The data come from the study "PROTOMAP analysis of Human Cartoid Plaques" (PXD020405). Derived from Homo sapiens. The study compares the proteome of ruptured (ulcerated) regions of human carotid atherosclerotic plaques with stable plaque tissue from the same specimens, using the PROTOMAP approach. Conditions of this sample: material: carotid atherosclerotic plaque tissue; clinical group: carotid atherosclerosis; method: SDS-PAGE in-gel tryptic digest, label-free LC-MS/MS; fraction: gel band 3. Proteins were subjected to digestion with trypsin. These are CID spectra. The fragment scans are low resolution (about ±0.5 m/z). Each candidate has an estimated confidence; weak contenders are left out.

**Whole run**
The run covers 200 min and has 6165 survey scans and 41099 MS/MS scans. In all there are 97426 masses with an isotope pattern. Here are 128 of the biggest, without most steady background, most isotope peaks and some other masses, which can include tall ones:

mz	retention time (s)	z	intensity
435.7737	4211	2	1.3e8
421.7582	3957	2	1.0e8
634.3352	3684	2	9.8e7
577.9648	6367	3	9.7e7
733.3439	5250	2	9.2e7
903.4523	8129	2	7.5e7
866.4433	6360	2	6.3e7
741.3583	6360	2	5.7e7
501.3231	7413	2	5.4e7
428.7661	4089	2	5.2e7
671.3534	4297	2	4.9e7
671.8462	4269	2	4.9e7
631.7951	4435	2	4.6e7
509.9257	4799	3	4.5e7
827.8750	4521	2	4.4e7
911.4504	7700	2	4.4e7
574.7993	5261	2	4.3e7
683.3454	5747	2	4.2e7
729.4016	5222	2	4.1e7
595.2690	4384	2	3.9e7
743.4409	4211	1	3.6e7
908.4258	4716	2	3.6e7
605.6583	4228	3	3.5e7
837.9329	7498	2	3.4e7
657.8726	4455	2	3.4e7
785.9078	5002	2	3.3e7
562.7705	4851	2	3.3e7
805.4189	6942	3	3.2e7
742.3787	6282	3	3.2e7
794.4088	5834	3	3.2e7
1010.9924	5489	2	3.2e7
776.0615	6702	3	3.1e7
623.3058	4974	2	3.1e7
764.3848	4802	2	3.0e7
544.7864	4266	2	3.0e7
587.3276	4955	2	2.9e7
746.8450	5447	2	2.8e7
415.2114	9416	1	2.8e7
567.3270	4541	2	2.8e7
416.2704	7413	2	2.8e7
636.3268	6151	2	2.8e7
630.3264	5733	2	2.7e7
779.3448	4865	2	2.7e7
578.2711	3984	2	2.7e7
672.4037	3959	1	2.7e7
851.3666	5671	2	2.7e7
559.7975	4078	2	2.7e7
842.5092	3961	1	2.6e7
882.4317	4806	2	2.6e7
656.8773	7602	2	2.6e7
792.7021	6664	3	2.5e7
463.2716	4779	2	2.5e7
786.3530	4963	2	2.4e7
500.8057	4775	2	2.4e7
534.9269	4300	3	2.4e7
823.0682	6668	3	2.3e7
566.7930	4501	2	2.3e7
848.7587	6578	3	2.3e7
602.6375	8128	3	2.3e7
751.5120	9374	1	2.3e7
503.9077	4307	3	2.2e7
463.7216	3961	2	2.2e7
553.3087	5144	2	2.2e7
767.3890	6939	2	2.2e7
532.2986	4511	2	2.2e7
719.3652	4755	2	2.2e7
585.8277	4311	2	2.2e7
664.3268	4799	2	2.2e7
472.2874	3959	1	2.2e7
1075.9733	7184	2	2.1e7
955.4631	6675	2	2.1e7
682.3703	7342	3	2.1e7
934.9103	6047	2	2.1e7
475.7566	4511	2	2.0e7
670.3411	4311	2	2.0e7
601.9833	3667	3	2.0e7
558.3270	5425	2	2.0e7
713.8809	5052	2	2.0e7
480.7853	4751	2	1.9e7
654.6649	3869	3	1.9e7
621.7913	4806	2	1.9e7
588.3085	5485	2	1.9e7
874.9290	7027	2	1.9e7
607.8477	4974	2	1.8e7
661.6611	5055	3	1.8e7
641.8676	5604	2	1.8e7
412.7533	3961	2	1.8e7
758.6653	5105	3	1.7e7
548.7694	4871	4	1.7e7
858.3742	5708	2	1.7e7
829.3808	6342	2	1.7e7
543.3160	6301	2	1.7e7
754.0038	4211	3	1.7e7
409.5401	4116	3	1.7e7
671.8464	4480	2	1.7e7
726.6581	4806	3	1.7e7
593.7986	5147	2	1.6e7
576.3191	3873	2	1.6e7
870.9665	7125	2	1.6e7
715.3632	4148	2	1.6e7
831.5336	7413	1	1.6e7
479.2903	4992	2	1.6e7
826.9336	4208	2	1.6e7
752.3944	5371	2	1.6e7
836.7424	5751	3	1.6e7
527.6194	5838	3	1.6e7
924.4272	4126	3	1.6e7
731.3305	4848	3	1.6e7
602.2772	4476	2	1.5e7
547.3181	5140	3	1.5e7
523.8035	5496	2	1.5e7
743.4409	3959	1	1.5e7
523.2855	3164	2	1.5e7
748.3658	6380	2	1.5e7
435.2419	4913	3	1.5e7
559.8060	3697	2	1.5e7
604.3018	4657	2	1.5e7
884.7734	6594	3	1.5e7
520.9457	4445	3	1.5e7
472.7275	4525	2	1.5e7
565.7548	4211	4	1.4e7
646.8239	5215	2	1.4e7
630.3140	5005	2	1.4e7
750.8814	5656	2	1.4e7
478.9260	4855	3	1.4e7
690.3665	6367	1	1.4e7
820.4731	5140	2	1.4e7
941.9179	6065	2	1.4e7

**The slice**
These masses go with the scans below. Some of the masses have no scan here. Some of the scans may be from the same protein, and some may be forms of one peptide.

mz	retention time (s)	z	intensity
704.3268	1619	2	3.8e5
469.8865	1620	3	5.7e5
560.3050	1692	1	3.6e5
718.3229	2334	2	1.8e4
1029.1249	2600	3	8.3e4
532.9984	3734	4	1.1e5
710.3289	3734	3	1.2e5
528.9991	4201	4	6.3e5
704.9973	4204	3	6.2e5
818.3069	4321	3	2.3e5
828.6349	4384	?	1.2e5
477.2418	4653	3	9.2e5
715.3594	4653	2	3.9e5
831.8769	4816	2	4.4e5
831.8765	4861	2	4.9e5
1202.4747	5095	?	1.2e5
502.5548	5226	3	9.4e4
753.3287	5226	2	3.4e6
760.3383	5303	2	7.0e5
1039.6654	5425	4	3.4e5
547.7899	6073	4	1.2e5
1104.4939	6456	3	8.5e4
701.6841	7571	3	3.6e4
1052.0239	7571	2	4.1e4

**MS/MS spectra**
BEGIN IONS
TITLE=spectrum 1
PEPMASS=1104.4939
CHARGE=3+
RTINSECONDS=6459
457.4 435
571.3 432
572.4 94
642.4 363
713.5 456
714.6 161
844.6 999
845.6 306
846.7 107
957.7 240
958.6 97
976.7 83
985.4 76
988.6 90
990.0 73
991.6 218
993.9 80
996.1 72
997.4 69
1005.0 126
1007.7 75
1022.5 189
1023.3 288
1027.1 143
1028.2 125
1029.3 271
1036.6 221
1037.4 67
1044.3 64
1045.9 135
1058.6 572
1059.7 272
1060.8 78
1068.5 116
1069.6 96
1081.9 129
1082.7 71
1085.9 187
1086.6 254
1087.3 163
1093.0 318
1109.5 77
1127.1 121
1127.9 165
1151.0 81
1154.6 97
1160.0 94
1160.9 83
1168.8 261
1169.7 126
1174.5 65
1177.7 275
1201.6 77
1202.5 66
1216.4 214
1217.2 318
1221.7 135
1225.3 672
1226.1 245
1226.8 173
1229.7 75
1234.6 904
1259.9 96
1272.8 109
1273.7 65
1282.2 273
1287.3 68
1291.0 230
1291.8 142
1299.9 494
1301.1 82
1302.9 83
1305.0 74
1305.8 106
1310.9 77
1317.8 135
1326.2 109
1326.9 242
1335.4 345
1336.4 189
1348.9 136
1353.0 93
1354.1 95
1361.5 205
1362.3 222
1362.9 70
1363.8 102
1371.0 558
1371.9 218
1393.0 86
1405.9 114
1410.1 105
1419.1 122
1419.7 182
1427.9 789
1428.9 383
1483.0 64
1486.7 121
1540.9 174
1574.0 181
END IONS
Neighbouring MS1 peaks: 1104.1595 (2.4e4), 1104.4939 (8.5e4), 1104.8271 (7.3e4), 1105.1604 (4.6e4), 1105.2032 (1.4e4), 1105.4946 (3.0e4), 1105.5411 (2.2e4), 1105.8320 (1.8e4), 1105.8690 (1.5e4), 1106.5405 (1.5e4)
First choice: DLDGTC[+57.0215]SLHTTASTLDDDGN[+0.9840]YTIMAANPQGR
Probability: 0.75
Competing matches: DLDGTC[+57.0215]SLHTTASTLDDDGNYTIMAANPQGR picked at isotope +1 (confidence 0.05)
Assigned peaks, taking the likeliest candidate: 457.4 [y4] | 571.3 [y5] | 642.4 [y6] | 713.5 [y7] | 844.6 [y8] | 957.7 [y9] | 1058.6 [y10] | 1221.7 [y11] | 1282.2 [y24++] | 1405.9 [y26++] | 1201.6 [b11] | 988.6 [b19++] | 1127.9 [b21++] | 1234.6 [b23++] | 1299.9 [b24++] | 1335.4 [b25++] | 1371.0 [b26++] | 1427.9 [b27++] | 1540.9 [b29++] | 1362.3 [b26-H2O++] | 572.4 [y5 iso1] | 714.6 [y7 iso1] | 845.6 [y8 iso1] | 958.6 [y9 iso1] | 1059.7 [y10 iso1] | 1202.5 [b11 iso1]

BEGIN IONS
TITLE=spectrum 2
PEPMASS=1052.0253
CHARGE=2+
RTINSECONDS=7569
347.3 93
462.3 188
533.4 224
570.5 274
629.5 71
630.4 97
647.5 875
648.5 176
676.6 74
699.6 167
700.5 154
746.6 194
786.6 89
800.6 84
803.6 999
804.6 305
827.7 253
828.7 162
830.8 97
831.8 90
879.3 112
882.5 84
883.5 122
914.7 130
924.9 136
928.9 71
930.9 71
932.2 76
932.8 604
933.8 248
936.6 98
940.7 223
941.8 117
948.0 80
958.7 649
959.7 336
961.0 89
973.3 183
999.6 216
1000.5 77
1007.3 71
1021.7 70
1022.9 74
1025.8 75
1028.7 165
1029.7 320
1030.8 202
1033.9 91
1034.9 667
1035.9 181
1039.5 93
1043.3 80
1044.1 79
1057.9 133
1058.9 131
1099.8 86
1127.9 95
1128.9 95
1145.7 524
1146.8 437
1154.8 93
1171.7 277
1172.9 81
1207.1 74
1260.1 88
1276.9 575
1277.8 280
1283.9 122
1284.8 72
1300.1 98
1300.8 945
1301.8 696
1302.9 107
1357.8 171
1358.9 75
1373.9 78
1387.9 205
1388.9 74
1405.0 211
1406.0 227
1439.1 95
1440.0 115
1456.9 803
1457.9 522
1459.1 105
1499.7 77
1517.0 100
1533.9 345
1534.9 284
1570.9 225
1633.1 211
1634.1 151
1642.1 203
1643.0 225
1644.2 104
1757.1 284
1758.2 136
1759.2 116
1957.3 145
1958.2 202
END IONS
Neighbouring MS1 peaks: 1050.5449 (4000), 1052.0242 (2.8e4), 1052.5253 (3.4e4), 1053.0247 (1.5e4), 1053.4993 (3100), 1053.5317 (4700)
First choice: SAQALVEQMVNEGVNADSIK
Probability: 0.99
Competing matches: none
Assigned peaks: 347.3 [y3] | 462.3 [y4] | 533.4 [y5] | 647.5 [y6] | 746.6 [y7] | 803.6 [y8] | 932.8 [y9] | 1145.7 [y11] | 1276.9 [y12] | 1405.0 [y13] | 1533.9 [y14] | 1633.1 [y15] | 973.3 [y18++] | 570.5 [b6] | 699.6 [b7] | 827.7 [b8] | 958.7 [b9] | 1171.7 [b11] | 1300.8 [b12] | 1357.8 [b13] | 1456.9 [b14] | 1570.9 [b15] | 1642.1 [b16] | 1757.1 [b17] | 1957.3 [b19] | 629.5 [y6-H2O] | 786.6 [y8-NH3] | 914.7 [y9-H2O] | 1028.7 [y10-H2O] | 1387.9 [y13-NH3] | 940.7 [b9-H2O] | 1154.8 [b11-NH3] | 1029.7 [y10-NH3 or a10] | 1043.3 [precursor-H2O++] | 648.5 [y6 iso1] | 804.6 [y8 iso1] | 828.7 [b8 iso1] | 933.8 [y9 iso1] | 941.8 [b9-H2O iso1] | 959.7 [b9 iso1] | 1146.8 [y11 iso1] | 1172.9 [b11 iso1] | 1277.8 [y12 iso1] | 1301.8 [b12 iso1] | 1358.9 [b13 iso1] | 1388.9 [y13-NH3 iso1] | 1406.0 [y13 iso1] | 1457.9 [b14 iso1] | 1534.9 [y14 iso1] | 1634.1 [y15 iso1] | 1643.0 [b16 iso1] | 1758.2 [b17 iso1] | 1958.2 [b19 iso1]

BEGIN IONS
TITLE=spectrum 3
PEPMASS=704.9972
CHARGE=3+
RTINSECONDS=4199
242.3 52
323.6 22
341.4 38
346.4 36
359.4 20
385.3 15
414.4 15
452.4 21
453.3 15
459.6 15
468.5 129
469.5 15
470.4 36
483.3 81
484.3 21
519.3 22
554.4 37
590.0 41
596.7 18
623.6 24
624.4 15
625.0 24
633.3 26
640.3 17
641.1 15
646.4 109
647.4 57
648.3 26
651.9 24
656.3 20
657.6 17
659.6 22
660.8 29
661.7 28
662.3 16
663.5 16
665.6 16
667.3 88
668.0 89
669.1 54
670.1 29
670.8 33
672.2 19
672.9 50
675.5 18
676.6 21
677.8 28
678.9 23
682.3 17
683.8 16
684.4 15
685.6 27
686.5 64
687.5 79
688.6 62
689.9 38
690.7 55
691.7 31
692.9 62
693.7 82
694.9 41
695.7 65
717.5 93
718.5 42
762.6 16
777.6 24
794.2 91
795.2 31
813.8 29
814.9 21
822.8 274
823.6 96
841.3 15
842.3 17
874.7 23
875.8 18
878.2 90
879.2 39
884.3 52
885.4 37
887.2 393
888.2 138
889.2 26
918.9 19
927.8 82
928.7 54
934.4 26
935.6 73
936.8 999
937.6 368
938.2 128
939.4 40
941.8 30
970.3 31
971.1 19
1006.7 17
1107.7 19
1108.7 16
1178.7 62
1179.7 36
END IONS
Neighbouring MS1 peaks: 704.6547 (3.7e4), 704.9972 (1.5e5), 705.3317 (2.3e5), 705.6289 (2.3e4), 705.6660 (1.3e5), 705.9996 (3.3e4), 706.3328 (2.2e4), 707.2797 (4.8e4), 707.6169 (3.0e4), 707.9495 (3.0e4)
First choice: LKVEGYSGTAGDSMAYHNGR
Probability: 0.99
Competing matches: none
Assigned peaks: 346.4 [y3] | 483.3 [y4] | 646.4 [y5] | 717.5 [y6] | 554.4 [y10++] | 794.2 [y15++] | 822.8 [y16++] | 887.2 [y17++] | 936.8 [y18++] | 242.3 [b2] | 341.4 [b3] | 470.4 [b4] | 777.6 [b7] | 935.6 [b9] | 878.2 [y17-H2O++] | 927.8 [y18-H2O++] | 452.4 [b4-H2O] | 468.5 [b9++ or y8++] | 484.3 [y4 iso1] | 647.4 [y5 iso1] | 718.5 [y6 iso1]

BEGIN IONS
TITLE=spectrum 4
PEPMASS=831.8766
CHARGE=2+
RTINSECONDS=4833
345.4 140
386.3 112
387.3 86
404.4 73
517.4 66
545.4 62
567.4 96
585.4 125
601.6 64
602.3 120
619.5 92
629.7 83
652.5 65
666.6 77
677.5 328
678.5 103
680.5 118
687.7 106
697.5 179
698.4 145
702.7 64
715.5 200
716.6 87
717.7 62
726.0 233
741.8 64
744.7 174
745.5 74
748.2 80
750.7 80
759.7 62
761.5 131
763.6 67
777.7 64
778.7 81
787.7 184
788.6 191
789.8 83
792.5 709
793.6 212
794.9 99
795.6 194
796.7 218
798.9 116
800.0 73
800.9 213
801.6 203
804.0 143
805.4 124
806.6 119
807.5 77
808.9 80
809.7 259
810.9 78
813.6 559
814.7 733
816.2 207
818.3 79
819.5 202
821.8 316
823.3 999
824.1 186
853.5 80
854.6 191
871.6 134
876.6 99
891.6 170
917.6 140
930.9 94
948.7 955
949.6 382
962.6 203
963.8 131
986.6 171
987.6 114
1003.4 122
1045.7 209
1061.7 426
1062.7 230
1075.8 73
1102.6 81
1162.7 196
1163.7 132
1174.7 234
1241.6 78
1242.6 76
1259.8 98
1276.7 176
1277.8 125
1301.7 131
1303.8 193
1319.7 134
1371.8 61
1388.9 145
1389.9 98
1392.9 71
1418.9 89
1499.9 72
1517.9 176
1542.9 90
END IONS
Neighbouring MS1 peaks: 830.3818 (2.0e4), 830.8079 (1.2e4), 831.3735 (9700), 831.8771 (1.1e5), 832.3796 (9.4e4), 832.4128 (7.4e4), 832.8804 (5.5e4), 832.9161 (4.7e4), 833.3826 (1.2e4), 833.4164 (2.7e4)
First choice: C[+71.0371]PDNTLGVDC[+57.0215]IEQK
Probability: 0.90
Competing matches: none
Assigned peaks: 404.4 [y3] | 517.4 [y4] | 677.5 [y5] | 792.5 [y6] | 891.6 [y7] | 948.7 [y8] | 1061.7 [y9] | 1162.7 [y10] | 1276.7 [y11] | 602.3 [b5] | 715.5 [b6] | 871.6 [b8] | 986.6 [b9] | 1388.9 [b12] | 386.3 [y3-H2O] | 585.4 [b5-NH3] | 697.5 [b6-H2O] | 853.5 [b8-H2O] | 854.6 [b8-NH3] | 1241.6 [b11-H2O] | 1371.8 [b12-NH3] | 1499.9 [b13-NH3] | 1259.8 [b11 or y11-NH3] | 823.3 [precursor-H2O++] | 678.5 [y5 iso1] | 716.6 [b6 iso1] | 793.6 [y6 iso1] | 949.6 [y8 iso1] | 987.6 [b9 iso1] | 1062.7 [y9 iso1] | 1163.7 [y10 iso1] | 1277.8 [y11 iso1] | 1389.9 [b12 iso1]

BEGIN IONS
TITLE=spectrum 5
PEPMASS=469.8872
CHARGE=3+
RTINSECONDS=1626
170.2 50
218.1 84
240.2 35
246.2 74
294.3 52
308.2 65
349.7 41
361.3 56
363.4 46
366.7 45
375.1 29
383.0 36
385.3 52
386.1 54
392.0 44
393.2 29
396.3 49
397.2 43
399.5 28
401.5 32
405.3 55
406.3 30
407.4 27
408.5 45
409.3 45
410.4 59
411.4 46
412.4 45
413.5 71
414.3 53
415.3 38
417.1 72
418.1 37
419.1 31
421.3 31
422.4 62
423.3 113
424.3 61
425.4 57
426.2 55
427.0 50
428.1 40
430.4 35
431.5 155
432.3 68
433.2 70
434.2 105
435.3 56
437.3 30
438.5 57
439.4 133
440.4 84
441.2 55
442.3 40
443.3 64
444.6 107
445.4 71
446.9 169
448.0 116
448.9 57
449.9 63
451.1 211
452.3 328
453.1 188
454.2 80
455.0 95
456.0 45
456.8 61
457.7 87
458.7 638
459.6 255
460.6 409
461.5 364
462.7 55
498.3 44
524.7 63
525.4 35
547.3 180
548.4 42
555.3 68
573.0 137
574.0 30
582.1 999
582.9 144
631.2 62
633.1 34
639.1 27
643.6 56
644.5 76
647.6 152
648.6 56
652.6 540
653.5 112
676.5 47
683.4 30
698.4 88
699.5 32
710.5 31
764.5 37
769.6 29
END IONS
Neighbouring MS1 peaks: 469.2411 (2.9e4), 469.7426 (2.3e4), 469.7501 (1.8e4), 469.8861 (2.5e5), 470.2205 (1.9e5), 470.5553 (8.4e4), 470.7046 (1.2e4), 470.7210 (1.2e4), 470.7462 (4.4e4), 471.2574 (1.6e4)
First choice: NMNKEDEGEITK
Probability: 0.99
Competing matches: none
Assigned peaks: 361.3 [y3] | 547.3 [y5] | 460.6 [y8++] | 582.1 [y10++] | 647.6 [y11++] | 431.5 [b7++] | 218.1 [a2] | 548.4 [y5 iso1]

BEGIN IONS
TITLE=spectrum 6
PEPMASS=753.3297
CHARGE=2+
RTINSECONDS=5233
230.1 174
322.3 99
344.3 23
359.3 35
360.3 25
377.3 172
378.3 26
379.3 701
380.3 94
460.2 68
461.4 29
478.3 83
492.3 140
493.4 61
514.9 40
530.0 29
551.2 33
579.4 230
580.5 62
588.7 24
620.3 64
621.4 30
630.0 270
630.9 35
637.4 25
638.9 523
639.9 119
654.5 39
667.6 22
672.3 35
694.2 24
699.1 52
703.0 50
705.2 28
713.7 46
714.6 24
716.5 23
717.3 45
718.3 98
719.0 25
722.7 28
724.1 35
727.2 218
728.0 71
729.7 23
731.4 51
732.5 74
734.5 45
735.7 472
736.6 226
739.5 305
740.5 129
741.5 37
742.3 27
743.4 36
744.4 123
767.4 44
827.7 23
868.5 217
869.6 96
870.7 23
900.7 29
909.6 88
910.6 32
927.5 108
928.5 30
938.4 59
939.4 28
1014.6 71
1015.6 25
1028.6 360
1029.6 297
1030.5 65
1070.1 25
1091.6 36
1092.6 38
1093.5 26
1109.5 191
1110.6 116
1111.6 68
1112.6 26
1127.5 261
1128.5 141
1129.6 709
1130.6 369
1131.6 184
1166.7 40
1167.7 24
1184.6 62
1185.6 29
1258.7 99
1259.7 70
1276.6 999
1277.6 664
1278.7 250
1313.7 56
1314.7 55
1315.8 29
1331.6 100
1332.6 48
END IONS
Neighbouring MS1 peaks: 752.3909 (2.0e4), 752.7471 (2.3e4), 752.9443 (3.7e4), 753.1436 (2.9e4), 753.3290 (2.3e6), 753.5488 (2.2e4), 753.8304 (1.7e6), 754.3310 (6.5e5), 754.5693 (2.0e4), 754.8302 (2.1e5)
First choice: TQFTC[+57.0215]EC[+57.0215]SIGFR
Probability: 0.99
Competing matches: none
Assigned peaks: 322.3 [y2] | 379.3 [y3] | 492.3 [y4] | 579.4 [y5] | 739.5 [y6] | 868.5 [y7] | 1028.6 [y8] | 514.9 [y8++] | 1129.6 [y9] | 1276.6 [y10] | 638.9 [y10++] | 230.1 [b2] | 377.3 [b3] | 478.3 [b4] | 767.4 [b6] | 927.5 [b7] | 1014.6 [b8] | 1127.5 [b9] | 1184.6 [b10] | 1331.6 [b11] | 630.0 [y10-H2O++] | 359.3 [b3-H2O] | 460.2 [b4-H2O] | 620.3 [b5-H2O] | 1109.5 [b9-H2O] | 1313.7 [b11-H2O] | 744.4 [precursor-H2O++] | 378.3 [b3 iso1] | 380.3 [y3 iso1] | 493.4 [y4 iso1] | 580.5 [y5 iso1] | 740.5 [y6 iso1] | 869.6 [y7 iso1] | 928.5 [b7 iso1] | 1015.6 [b8 iso1] | 1029.6 [y8 iso1] | 1128.5 [b9 iso1] | 1130.6 [y9 iso1] | 1185.6 [b10 iso1] | 1277.6 [y10 iso1] | 1332.6 [b11 iso1]

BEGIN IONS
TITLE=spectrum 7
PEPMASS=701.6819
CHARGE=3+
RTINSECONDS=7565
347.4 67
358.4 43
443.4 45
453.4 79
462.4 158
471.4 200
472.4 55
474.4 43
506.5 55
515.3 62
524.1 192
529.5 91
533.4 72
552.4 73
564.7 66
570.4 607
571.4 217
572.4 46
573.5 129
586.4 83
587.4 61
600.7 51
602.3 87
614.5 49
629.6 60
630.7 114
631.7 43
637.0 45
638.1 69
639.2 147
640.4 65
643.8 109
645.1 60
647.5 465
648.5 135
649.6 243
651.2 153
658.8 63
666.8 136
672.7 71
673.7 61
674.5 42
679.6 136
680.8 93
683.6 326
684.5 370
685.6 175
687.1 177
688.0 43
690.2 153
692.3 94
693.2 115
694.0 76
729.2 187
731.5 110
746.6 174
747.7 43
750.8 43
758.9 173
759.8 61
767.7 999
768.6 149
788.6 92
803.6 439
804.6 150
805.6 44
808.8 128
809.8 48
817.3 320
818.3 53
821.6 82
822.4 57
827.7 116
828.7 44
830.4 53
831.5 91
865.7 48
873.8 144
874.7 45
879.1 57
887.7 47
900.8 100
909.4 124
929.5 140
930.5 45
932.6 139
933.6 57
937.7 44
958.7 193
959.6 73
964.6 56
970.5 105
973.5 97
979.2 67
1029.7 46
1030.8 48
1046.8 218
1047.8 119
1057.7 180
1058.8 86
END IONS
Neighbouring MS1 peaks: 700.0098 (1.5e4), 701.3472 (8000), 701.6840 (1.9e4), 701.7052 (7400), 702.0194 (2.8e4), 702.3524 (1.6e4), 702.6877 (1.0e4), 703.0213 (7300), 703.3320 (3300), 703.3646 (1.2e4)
The same neutral mass as scan 2, at another charge and at about the same time. Shared peaks include scan 2's b9, y3, y4, y5, y6, y7, y8 and y9.
First choice: SAQALVEQMVNEGVNADSIK
Probability: 0.90
Competing matches: none
Assigned peaks: 347.4 [y3] | 462.4 [y4] | 533.4 [y5] | 647.5 [y6] | 746.6 [y7] | 803.6 [y8] | 932.6 [y9] | 1046.8 [y10] | 524.1 [y10++] | 573.5 [y11++] | 639.2 [y12++] | 767.7 [y14++] | 817.3 [y15++] | 873.8 [y16++] | 909.4 [y17++] | 358.4 [b4] | 471.4 [b5] | 570.4 [b6] | 827.7 [b8] | 958.7 [b9] | 1057.7 [b10] | 529.5 [b10++] | 586.4 [b11++] | 651.2 [b12++] | 679.6 [b13++] | 729.2 [b14++] | 821.6 [b16++] | 472.4 [b5 iso1] | 571.4 [b6 iso1] | 648.5 [y6 iso1] | 747.7 [y7 iso1] | 804.6 [y8 iso1] | 828.7 [b8 iso1] | 933.6 [y9 iso1] | 959.6 [b9 iso1] | 1047.8 [y10 iso1] | 1058.8 [b10 iso1]

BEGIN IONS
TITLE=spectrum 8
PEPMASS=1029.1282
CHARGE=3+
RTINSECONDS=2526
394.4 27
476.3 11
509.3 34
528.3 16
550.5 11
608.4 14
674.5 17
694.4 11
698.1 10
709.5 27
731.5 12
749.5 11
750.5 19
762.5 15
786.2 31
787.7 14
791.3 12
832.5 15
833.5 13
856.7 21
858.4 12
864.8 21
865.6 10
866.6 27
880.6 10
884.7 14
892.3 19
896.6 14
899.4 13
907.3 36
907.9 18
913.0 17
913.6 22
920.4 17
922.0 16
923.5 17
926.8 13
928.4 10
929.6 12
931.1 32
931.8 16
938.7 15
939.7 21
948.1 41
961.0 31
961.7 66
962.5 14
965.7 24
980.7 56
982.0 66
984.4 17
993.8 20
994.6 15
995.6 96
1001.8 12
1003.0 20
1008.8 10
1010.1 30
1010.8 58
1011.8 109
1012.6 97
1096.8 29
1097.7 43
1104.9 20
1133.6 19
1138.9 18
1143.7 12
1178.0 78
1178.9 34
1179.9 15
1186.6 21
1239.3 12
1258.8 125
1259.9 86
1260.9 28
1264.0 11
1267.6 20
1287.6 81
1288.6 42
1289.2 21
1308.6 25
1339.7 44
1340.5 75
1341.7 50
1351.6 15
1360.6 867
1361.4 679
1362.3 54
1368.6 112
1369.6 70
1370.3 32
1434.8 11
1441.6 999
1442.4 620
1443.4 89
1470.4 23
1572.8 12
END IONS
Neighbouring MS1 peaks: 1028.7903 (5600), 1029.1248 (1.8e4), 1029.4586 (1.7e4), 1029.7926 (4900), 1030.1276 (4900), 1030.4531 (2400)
First choice: SWHPEEFNC[+57.0215]AHC[+57.0215]KNTMAYIGFVEEK picked at isotope +1
Probability: 0.55
Competing matches: none
Assigned peaks: 1186.6 [y10] | 1287.6 [y11] | 1289.2 [y21++] | 1288.6 [y11 iso1]

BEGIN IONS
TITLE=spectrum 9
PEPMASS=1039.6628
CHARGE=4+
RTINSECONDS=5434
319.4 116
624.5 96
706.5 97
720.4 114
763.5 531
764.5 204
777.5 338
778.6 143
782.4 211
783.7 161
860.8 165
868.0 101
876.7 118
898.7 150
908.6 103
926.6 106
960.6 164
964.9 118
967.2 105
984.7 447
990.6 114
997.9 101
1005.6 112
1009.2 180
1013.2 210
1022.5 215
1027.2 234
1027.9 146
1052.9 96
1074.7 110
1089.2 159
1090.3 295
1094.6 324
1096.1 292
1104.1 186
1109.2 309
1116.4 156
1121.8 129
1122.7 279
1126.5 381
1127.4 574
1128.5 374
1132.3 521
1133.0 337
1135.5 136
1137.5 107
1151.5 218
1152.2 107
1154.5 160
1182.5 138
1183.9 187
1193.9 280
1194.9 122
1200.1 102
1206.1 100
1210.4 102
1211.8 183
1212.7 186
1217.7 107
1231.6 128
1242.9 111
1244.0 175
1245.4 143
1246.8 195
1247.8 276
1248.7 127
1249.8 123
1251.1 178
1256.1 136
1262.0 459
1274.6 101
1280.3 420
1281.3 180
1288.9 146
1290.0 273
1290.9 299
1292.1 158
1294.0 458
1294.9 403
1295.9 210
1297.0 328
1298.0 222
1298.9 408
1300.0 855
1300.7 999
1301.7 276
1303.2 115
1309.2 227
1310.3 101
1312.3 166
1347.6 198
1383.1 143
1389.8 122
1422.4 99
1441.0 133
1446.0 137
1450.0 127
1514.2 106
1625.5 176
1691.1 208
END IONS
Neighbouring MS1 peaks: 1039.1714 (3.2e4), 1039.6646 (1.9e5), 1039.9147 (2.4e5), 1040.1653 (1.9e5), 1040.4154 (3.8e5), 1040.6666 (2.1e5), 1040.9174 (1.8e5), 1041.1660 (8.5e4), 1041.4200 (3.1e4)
First choice: no confident match

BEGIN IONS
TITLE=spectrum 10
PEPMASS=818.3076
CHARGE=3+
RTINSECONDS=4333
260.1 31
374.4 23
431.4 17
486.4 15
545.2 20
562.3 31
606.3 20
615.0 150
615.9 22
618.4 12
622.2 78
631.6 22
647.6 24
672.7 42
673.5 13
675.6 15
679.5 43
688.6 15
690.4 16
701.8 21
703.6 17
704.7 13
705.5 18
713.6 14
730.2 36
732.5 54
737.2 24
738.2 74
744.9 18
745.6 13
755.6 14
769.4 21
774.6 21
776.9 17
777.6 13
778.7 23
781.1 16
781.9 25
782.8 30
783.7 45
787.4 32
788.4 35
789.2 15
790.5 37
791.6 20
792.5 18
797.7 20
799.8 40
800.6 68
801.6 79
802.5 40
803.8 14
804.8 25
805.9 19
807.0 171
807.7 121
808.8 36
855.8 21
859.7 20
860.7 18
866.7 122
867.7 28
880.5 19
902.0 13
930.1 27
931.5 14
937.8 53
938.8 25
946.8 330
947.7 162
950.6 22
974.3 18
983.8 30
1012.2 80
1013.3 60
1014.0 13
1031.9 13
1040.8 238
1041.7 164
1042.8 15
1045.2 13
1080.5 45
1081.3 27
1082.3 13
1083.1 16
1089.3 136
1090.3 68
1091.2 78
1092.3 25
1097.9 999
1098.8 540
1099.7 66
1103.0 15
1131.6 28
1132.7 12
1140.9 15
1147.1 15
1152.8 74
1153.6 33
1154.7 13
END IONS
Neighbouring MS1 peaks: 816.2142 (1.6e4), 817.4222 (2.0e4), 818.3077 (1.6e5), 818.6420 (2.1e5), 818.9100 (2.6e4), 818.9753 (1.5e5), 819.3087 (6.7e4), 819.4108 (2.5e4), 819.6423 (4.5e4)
First choice: C[+57.0215]VNGMC[+57.0215]VC[+71.0371]DDGYTGEDC[+57.0215]RDR
Probability: 0.70
Competing matches: none
Assigned peaks: 615.0 [y10++] | 946.8 [y15++] | 1012.2 [y16++] | 1040.8 [y17++] | 1097.9 [y18++] | 260.1 [b2] | 562.3 [b5] | 807.7 [y13-H2O++] | 866.7 [y14++ or b15++]

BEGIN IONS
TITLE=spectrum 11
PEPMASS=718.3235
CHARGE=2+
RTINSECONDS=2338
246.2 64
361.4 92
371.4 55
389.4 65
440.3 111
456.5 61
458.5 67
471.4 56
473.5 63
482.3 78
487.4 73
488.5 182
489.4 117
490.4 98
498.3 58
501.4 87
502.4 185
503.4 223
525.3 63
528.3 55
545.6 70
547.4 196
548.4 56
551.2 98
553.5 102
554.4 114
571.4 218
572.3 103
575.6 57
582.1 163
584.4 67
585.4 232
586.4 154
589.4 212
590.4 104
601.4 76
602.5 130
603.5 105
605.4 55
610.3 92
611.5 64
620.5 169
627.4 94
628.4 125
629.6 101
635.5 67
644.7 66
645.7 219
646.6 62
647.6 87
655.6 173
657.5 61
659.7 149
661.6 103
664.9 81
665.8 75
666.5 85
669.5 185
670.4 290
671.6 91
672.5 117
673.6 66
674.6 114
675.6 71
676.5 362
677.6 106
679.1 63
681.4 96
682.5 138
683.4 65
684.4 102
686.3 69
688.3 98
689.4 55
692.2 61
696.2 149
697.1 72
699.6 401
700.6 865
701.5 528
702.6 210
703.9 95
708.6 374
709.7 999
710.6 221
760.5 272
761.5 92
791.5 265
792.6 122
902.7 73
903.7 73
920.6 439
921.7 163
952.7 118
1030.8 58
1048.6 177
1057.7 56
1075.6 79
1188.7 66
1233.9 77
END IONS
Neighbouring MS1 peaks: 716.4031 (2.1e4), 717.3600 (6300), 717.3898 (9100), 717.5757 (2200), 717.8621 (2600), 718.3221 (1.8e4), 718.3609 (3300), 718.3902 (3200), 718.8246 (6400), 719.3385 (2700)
Compared with scan 5, this peptide measures about 27.99 Da heavier. The peaks in common include that scan's y3, y5, y10++ and y11++.
First choice: [+27.9949]-NMNKEDEGEITK
Probability: 0.85
Competing matches: none
Assigned peaks: 361.4 [y3] | 547.4 [y5] | 676.5 [y6] | 791.5 [y7] | 920.6 [y8] | 1048.6 [y9] | 582.1 [y10++] | 647.6 [y11++] | 760.5 [b6] | 1075.6 [b9] | 1188.7 [b10] | 473.5 [y4-NH3] | 498.3 [b4-H2O] | 627.4 [b5-H2O] | 628.4 [b5-NH3] | 246.2 [a2] | 709.7 [precursor-H2O++] | 548.4 [y5 iso1] | 677.6 [y6 iso1] | 761.5 [b6 iso1] | 792.6 [y7 iso1] | 921.7 [y8 iso1]

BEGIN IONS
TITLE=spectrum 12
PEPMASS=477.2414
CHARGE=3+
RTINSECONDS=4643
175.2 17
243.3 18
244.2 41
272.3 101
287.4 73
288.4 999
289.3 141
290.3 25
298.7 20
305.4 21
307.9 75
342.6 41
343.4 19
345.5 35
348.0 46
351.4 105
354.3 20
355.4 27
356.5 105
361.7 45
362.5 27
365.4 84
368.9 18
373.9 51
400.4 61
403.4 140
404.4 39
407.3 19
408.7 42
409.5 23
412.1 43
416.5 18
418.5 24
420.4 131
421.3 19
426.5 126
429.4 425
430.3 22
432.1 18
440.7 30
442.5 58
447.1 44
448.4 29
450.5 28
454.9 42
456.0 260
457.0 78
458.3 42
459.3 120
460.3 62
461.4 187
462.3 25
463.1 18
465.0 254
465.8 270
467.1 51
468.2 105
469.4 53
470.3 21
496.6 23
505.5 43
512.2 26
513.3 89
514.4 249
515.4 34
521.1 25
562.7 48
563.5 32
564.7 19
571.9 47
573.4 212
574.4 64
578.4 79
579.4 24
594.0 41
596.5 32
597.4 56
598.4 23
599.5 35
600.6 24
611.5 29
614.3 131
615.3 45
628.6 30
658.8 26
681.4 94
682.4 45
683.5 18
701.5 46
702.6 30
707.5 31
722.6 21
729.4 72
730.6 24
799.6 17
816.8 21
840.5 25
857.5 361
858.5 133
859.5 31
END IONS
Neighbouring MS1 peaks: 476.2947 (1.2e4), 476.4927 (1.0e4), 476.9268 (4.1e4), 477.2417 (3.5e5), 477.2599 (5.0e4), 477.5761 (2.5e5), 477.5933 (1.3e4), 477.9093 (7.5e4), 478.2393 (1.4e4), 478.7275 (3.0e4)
First choice: LIEDTEDWRPR
Probability: 0.90
Competing matches: none
Assigned peaks: 272.3 [y2] | 614.3 [y4] | 729.4 [y5] | 365.4 [y5++] | 429.4 [y6++] | 701.5 [b6] | 351.4 [b6++] | 356.5 [b3 or y5-H2O++] | 615.3 [y4 iso1] | 730.6 [y5 iso1]

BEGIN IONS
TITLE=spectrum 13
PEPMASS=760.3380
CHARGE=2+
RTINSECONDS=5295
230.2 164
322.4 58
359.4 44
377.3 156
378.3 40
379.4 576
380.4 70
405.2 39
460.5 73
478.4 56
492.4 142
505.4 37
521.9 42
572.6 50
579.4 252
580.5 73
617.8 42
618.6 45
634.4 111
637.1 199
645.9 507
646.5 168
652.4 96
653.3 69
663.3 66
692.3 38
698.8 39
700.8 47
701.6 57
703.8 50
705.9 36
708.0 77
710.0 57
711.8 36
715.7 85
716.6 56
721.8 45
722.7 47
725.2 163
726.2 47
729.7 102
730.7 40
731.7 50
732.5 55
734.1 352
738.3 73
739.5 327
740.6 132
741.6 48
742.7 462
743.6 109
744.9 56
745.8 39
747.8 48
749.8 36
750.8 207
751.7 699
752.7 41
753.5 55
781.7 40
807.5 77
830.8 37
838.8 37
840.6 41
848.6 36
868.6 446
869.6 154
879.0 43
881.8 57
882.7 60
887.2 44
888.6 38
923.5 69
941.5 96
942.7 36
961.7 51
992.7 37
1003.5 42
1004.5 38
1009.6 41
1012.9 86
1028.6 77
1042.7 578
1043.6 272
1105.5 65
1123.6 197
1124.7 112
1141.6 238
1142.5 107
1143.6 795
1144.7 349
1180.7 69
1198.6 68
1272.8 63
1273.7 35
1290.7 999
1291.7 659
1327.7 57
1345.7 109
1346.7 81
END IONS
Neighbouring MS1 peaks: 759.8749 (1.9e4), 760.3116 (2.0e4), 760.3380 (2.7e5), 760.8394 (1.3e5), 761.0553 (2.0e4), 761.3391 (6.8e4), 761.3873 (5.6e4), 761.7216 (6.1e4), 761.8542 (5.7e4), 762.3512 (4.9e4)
Relative to scan 6, the neutral mass is about 14.02 Da heavier. The peaks in common include scan 6's b3, b4, y2, y3, y4, y5, y6 and y7. Moved by the same mass: that scan's b7 to 941.5, b8 to 1028.6, b9 to 1141.6, b10 to 1198.6, b11 to 1345.7.
First choice: TQFTC[+71.0371]EC[+57.0215]SIGFR
Probability: 0.90
Competing matches: none
Assigned peaks: 322.4 [y2] | 379.4 [y3] | 492.4 [y4] | 579.4 [y5] | 739.5 [y6] | 868.6 [y7] | 1042.7 [y8] | 521.9 [y8++] | 1143.6 [y9] | 1290.7 [y10] | 645.9 [y10++] | 710.0 [y11++] | 230.2 [b2] | 377.3 [b3] | 478.4 [b4] | 652.4 [b5] | 941.5 [b7] | 1028.6 [b8] | 1141.6 [b9] | 1198.6 [b10] | 1345.7 [b11] | 1272.8 [y10-H2O] | 637.1 [y10-H2O++] | 359.4 [b3-H2O] | 634.4 [b5-H2O] | 923.5 [b7-H2O] | 1123.6 [b9-H2O] | 1180.7 [b10-H2O] | 1327.7 [b11-H2O] | 751.7 [precursor-H2O++] | 378.3 [b3 iso1] | 380.4 [y3 iso1] | 580.5 [y5 iso1] | 740.6 [y6 iso1] | 869.6 [y7 iso1] | 942.7 [b7 iso1] | 1043.6 [y8 iso1] | 1124.7 [b9-H2O iso1] | 1142.5 [b9 iso1] | 1144.7 [y9 iso1] | 1291.7 [y10 iso1] | 1346.7 [b11 iso1]

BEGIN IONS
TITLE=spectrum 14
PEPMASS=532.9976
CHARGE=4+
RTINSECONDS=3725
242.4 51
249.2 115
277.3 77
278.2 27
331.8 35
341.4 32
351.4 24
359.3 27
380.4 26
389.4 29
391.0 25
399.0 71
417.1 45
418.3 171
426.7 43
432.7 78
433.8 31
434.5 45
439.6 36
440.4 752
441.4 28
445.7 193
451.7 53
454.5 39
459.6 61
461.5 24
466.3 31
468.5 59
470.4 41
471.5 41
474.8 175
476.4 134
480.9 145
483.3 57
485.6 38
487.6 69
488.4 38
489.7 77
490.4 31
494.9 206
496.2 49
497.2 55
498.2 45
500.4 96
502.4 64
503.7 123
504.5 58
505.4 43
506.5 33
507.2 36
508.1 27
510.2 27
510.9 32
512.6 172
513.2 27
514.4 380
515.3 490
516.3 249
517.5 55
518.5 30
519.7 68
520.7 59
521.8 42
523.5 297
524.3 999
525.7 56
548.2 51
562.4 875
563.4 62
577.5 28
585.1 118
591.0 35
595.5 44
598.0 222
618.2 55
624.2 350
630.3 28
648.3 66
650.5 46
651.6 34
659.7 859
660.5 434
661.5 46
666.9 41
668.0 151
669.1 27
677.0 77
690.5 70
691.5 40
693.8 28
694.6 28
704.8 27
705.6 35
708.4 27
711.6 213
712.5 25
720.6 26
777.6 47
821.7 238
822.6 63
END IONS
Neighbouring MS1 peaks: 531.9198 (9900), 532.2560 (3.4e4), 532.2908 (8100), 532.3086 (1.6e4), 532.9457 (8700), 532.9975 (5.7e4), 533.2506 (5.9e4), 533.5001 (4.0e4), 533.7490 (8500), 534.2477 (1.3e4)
First choice: LKVEGYSGTAGDSM[+15.9949]AYHNGR
Probability: 0.99
Competing matches: none
Assigned peaks: 483.3 [y4] | 476.4 [y8++] | 562.4 [y10++] | 598.0 [y11++] | 480.9 [y14+++] | 503.7 [b10++] | 668.0 [y13-H2O++] | 494.9 [b10-H2O++] | 523.5 [b11-H2O++]

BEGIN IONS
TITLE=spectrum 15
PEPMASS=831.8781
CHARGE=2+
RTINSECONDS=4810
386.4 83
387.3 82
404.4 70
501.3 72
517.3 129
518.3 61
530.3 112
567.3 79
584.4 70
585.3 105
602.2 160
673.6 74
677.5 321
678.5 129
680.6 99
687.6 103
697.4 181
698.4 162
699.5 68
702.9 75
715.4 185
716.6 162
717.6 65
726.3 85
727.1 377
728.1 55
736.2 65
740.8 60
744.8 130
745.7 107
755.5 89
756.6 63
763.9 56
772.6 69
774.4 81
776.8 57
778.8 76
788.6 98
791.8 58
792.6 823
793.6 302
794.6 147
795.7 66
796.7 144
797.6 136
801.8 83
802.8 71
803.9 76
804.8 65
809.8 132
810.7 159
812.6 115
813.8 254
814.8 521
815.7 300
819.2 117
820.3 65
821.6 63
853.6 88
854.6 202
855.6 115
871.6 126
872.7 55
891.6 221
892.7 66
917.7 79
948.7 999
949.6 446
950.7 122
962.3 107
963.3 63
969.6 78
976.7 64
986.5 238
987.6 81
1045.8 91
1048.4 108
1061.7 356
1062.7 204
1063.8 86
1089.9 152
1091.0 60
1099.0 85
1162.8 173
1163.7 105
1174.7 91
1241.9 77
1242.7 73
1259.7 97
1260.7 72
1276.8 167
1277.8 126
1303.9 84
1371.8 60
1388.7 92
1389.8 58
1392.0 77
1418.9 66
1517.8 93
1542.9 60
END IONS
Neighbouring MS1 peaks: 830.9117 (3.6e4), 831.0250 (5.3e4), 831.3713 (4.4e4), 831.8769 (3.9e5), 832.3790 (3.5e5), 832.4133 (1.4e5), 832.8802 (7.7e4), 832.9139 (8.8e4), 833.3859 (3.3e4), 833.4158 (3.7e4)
The same precursor as scan 4 and at about the same time. Shared peaks include scan 4's y4, y5, y6, y7, y8, y9, y10 and y11.
First choice: C[+71.0371]PDNTLGVDC[+57.0215]IEQK
Probability: 0.90
Competing matches: none
Assigned peaks: 404.4 [y3] | 517.3 [y4] | 677.5 [y5] | 792.6 [y6] | 891.6 [y7] | 948.7 [y8] | 1061.7 [y9] | 1162.8 [y10] | 1276.8 [y11] | 387.3 [b3] | 501.3 [b4] | 715.4 [b6] | 772.6 [b7] | 871.6 [b8] | 986.5 [b9] | 1259.7 [b11] | 1388.7 [b12] | 386.4 [y3-H2O] | 584.4 [b5-H2O] | 585.3 [b5-NH3] | 697.4 [b6-H2O] | 755.5 [b7-NH3] | 853.6 [b8-H2O] | 854.6 [b8-NH3] | 969.6 [b9-NH3] | 1371.8 [b12-NH3] | 678.5 [y5 iso1] | 793.6 [y6 iso1] | 855.6 [b8-NH3 iso1] | 872.7 [b8 iso1] | 892.7 [y7 iso1] | 949.6 [y8 iso1] | 987.6 [b9 iso1] | 1062.7 [y9 iso1] | 1163.7 [y10 iso1] | 1260.7 [b11 iso1] | 1277.8 [y11 iso1] | 1389.8 [b12 iso1]

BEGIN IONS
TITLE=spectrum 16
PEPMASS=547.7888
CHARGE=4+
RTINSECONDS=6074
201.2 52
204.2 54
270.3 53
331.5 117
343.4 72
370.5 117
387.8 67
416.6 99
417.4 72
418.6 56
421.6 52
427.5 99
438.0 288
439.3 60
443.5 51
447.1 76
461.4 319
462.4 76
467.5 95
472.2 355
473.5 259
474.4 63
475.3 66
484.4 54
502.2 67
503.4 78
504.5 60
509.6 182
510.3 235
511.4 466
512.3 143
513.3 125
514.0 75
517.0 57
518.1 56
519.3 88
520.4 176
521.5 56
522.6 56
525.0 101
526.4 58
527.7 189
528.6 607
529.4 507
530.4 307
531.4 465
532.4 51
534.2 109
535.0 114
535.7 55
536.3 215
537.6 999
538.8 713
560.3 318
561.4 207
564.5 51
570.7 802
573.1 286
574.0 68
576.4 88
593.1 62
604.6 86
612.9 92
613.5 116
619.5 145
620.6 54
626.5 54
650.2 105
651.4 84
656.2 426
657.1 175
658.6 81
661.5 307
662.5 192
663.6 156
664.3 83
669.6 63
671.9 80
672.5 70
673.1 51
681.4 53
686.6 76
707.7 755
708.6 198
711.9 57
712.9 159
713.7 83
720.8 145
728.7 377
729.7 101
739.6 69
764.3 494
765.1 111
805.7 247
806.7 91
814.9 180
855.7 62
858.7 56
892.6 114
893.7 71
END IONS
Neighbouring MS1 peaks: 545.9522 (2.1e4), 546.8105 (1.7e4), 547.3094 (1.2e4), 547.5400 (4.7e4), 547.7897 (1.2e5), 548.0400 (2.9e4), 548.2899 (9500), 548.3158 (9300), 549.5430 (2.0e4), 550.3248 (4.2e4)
First choice: FFRPHFLQ[+0.9840]APGDLTVQEGK
Probability: 0.65
Competing matches: FFRPHFLQAPGDLTVQEGK picked at isotope +1 (confidence 0.15)
Assigned peaks, taking the likeliest candidate: 204.2 [y2] | 461.4 [y4] | 560.3 [y5] | 661.5 [y6] | 331.5 [y6++] | 473.5 [b7++] | 764.3 [b13++] | 462.4 [y4 iso1]

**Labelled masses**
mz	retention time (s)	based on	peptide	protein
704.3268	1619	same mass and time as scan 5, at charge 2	NMNKEDEGEITK	TNC
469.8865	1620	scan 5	NMNKEDEGEITK	TNC
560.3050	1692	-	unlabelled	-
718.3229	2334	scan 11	[+27.9949]-NMNKEDEGEITK	TNC
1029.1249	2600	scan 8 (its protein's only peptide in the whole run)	SWHPEEFNC[+57.0215]AHC[+57.0215]KNTMAYIGFVEEK picked at isotope +1 (uncertain)	PDLIM5, if the peptide is right (rests on one peptide)
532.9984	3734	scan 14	LKVEGYSGTAGDSM[+15.9949]AYHNGR	TNC
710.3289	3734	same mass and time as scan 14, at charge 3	LKVEGYSGTAGDSM[+15.9949]AYHNGR	TNC
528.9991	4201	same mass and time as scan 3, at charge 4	LKVEGYSGTAGDSMAYHNGR	TNC
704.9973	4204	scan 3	LKVEGYSGTAGDSMAYHNGR	TNC
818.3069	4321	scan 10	C[+57.0215]VNGMC[+57.0215]VC[+71.0371]DDGYTGEDC[+57.0215]RDR (uncertain)	TNC, if the peptide is right
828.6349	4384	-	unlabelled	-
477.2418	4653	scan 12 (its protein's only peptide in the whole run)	LIEDTEDWRPR	PDLIM5 (rests on one peptide)
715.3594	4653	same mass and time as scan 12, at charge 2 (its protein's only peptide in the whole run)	LIEDTEDWRPR	PDLIM5 (rests on one peptide)
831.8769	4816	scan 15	C[+71.0371]PDNTLGVDC[+57.0215]IEQK	NID1
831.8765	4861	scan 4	C[+71.0371]PDNTLGVDC[+57.0215]IEQK	NID1
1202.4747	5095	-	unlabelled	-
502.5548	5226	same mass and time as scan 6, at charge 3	TQFTC[+57.0215]EC[+57.0215]SIGFR	NID1
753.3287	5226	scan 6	TQFTC[+57.0215]EC[+57.0215]SIGFR	NID1
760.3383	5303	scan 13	TQFTC[+71.0371]EC[+57.0215]SIGFR	NID1
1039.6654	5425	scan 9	unlabelled	-
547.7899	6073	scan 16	FFRPHFLQ[+0.9840]APGDLTVQEGK (uncertain)	PALLD, if the peptide is right
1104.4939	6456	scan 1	DLDGTC[+57.0215]SLHTTASTLDDDGN[+0.9840]YTIMAANPQGR (uncertain)	PALLD, if the peptide is right
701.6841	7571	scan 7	SAQALVEQMVNEGVNADSIK	DMD
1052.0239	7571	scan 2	SAQALVEQMVNEGVNADSIK	DMD

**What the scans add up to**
- Scans 3, 5, 11 and 14: 2 peptides of Tenascin (TNC, P24821). These scans cover residues 748-759 and 2101-2120 of its 2201 residues. Scan 10 may belong here too.
- Scans 4, 6, 13 and 15: 2 peptides of Nidogen-1 (NID1, P14543). These scans cover residues 691-702 and 1234-1247 of its 1247 residues.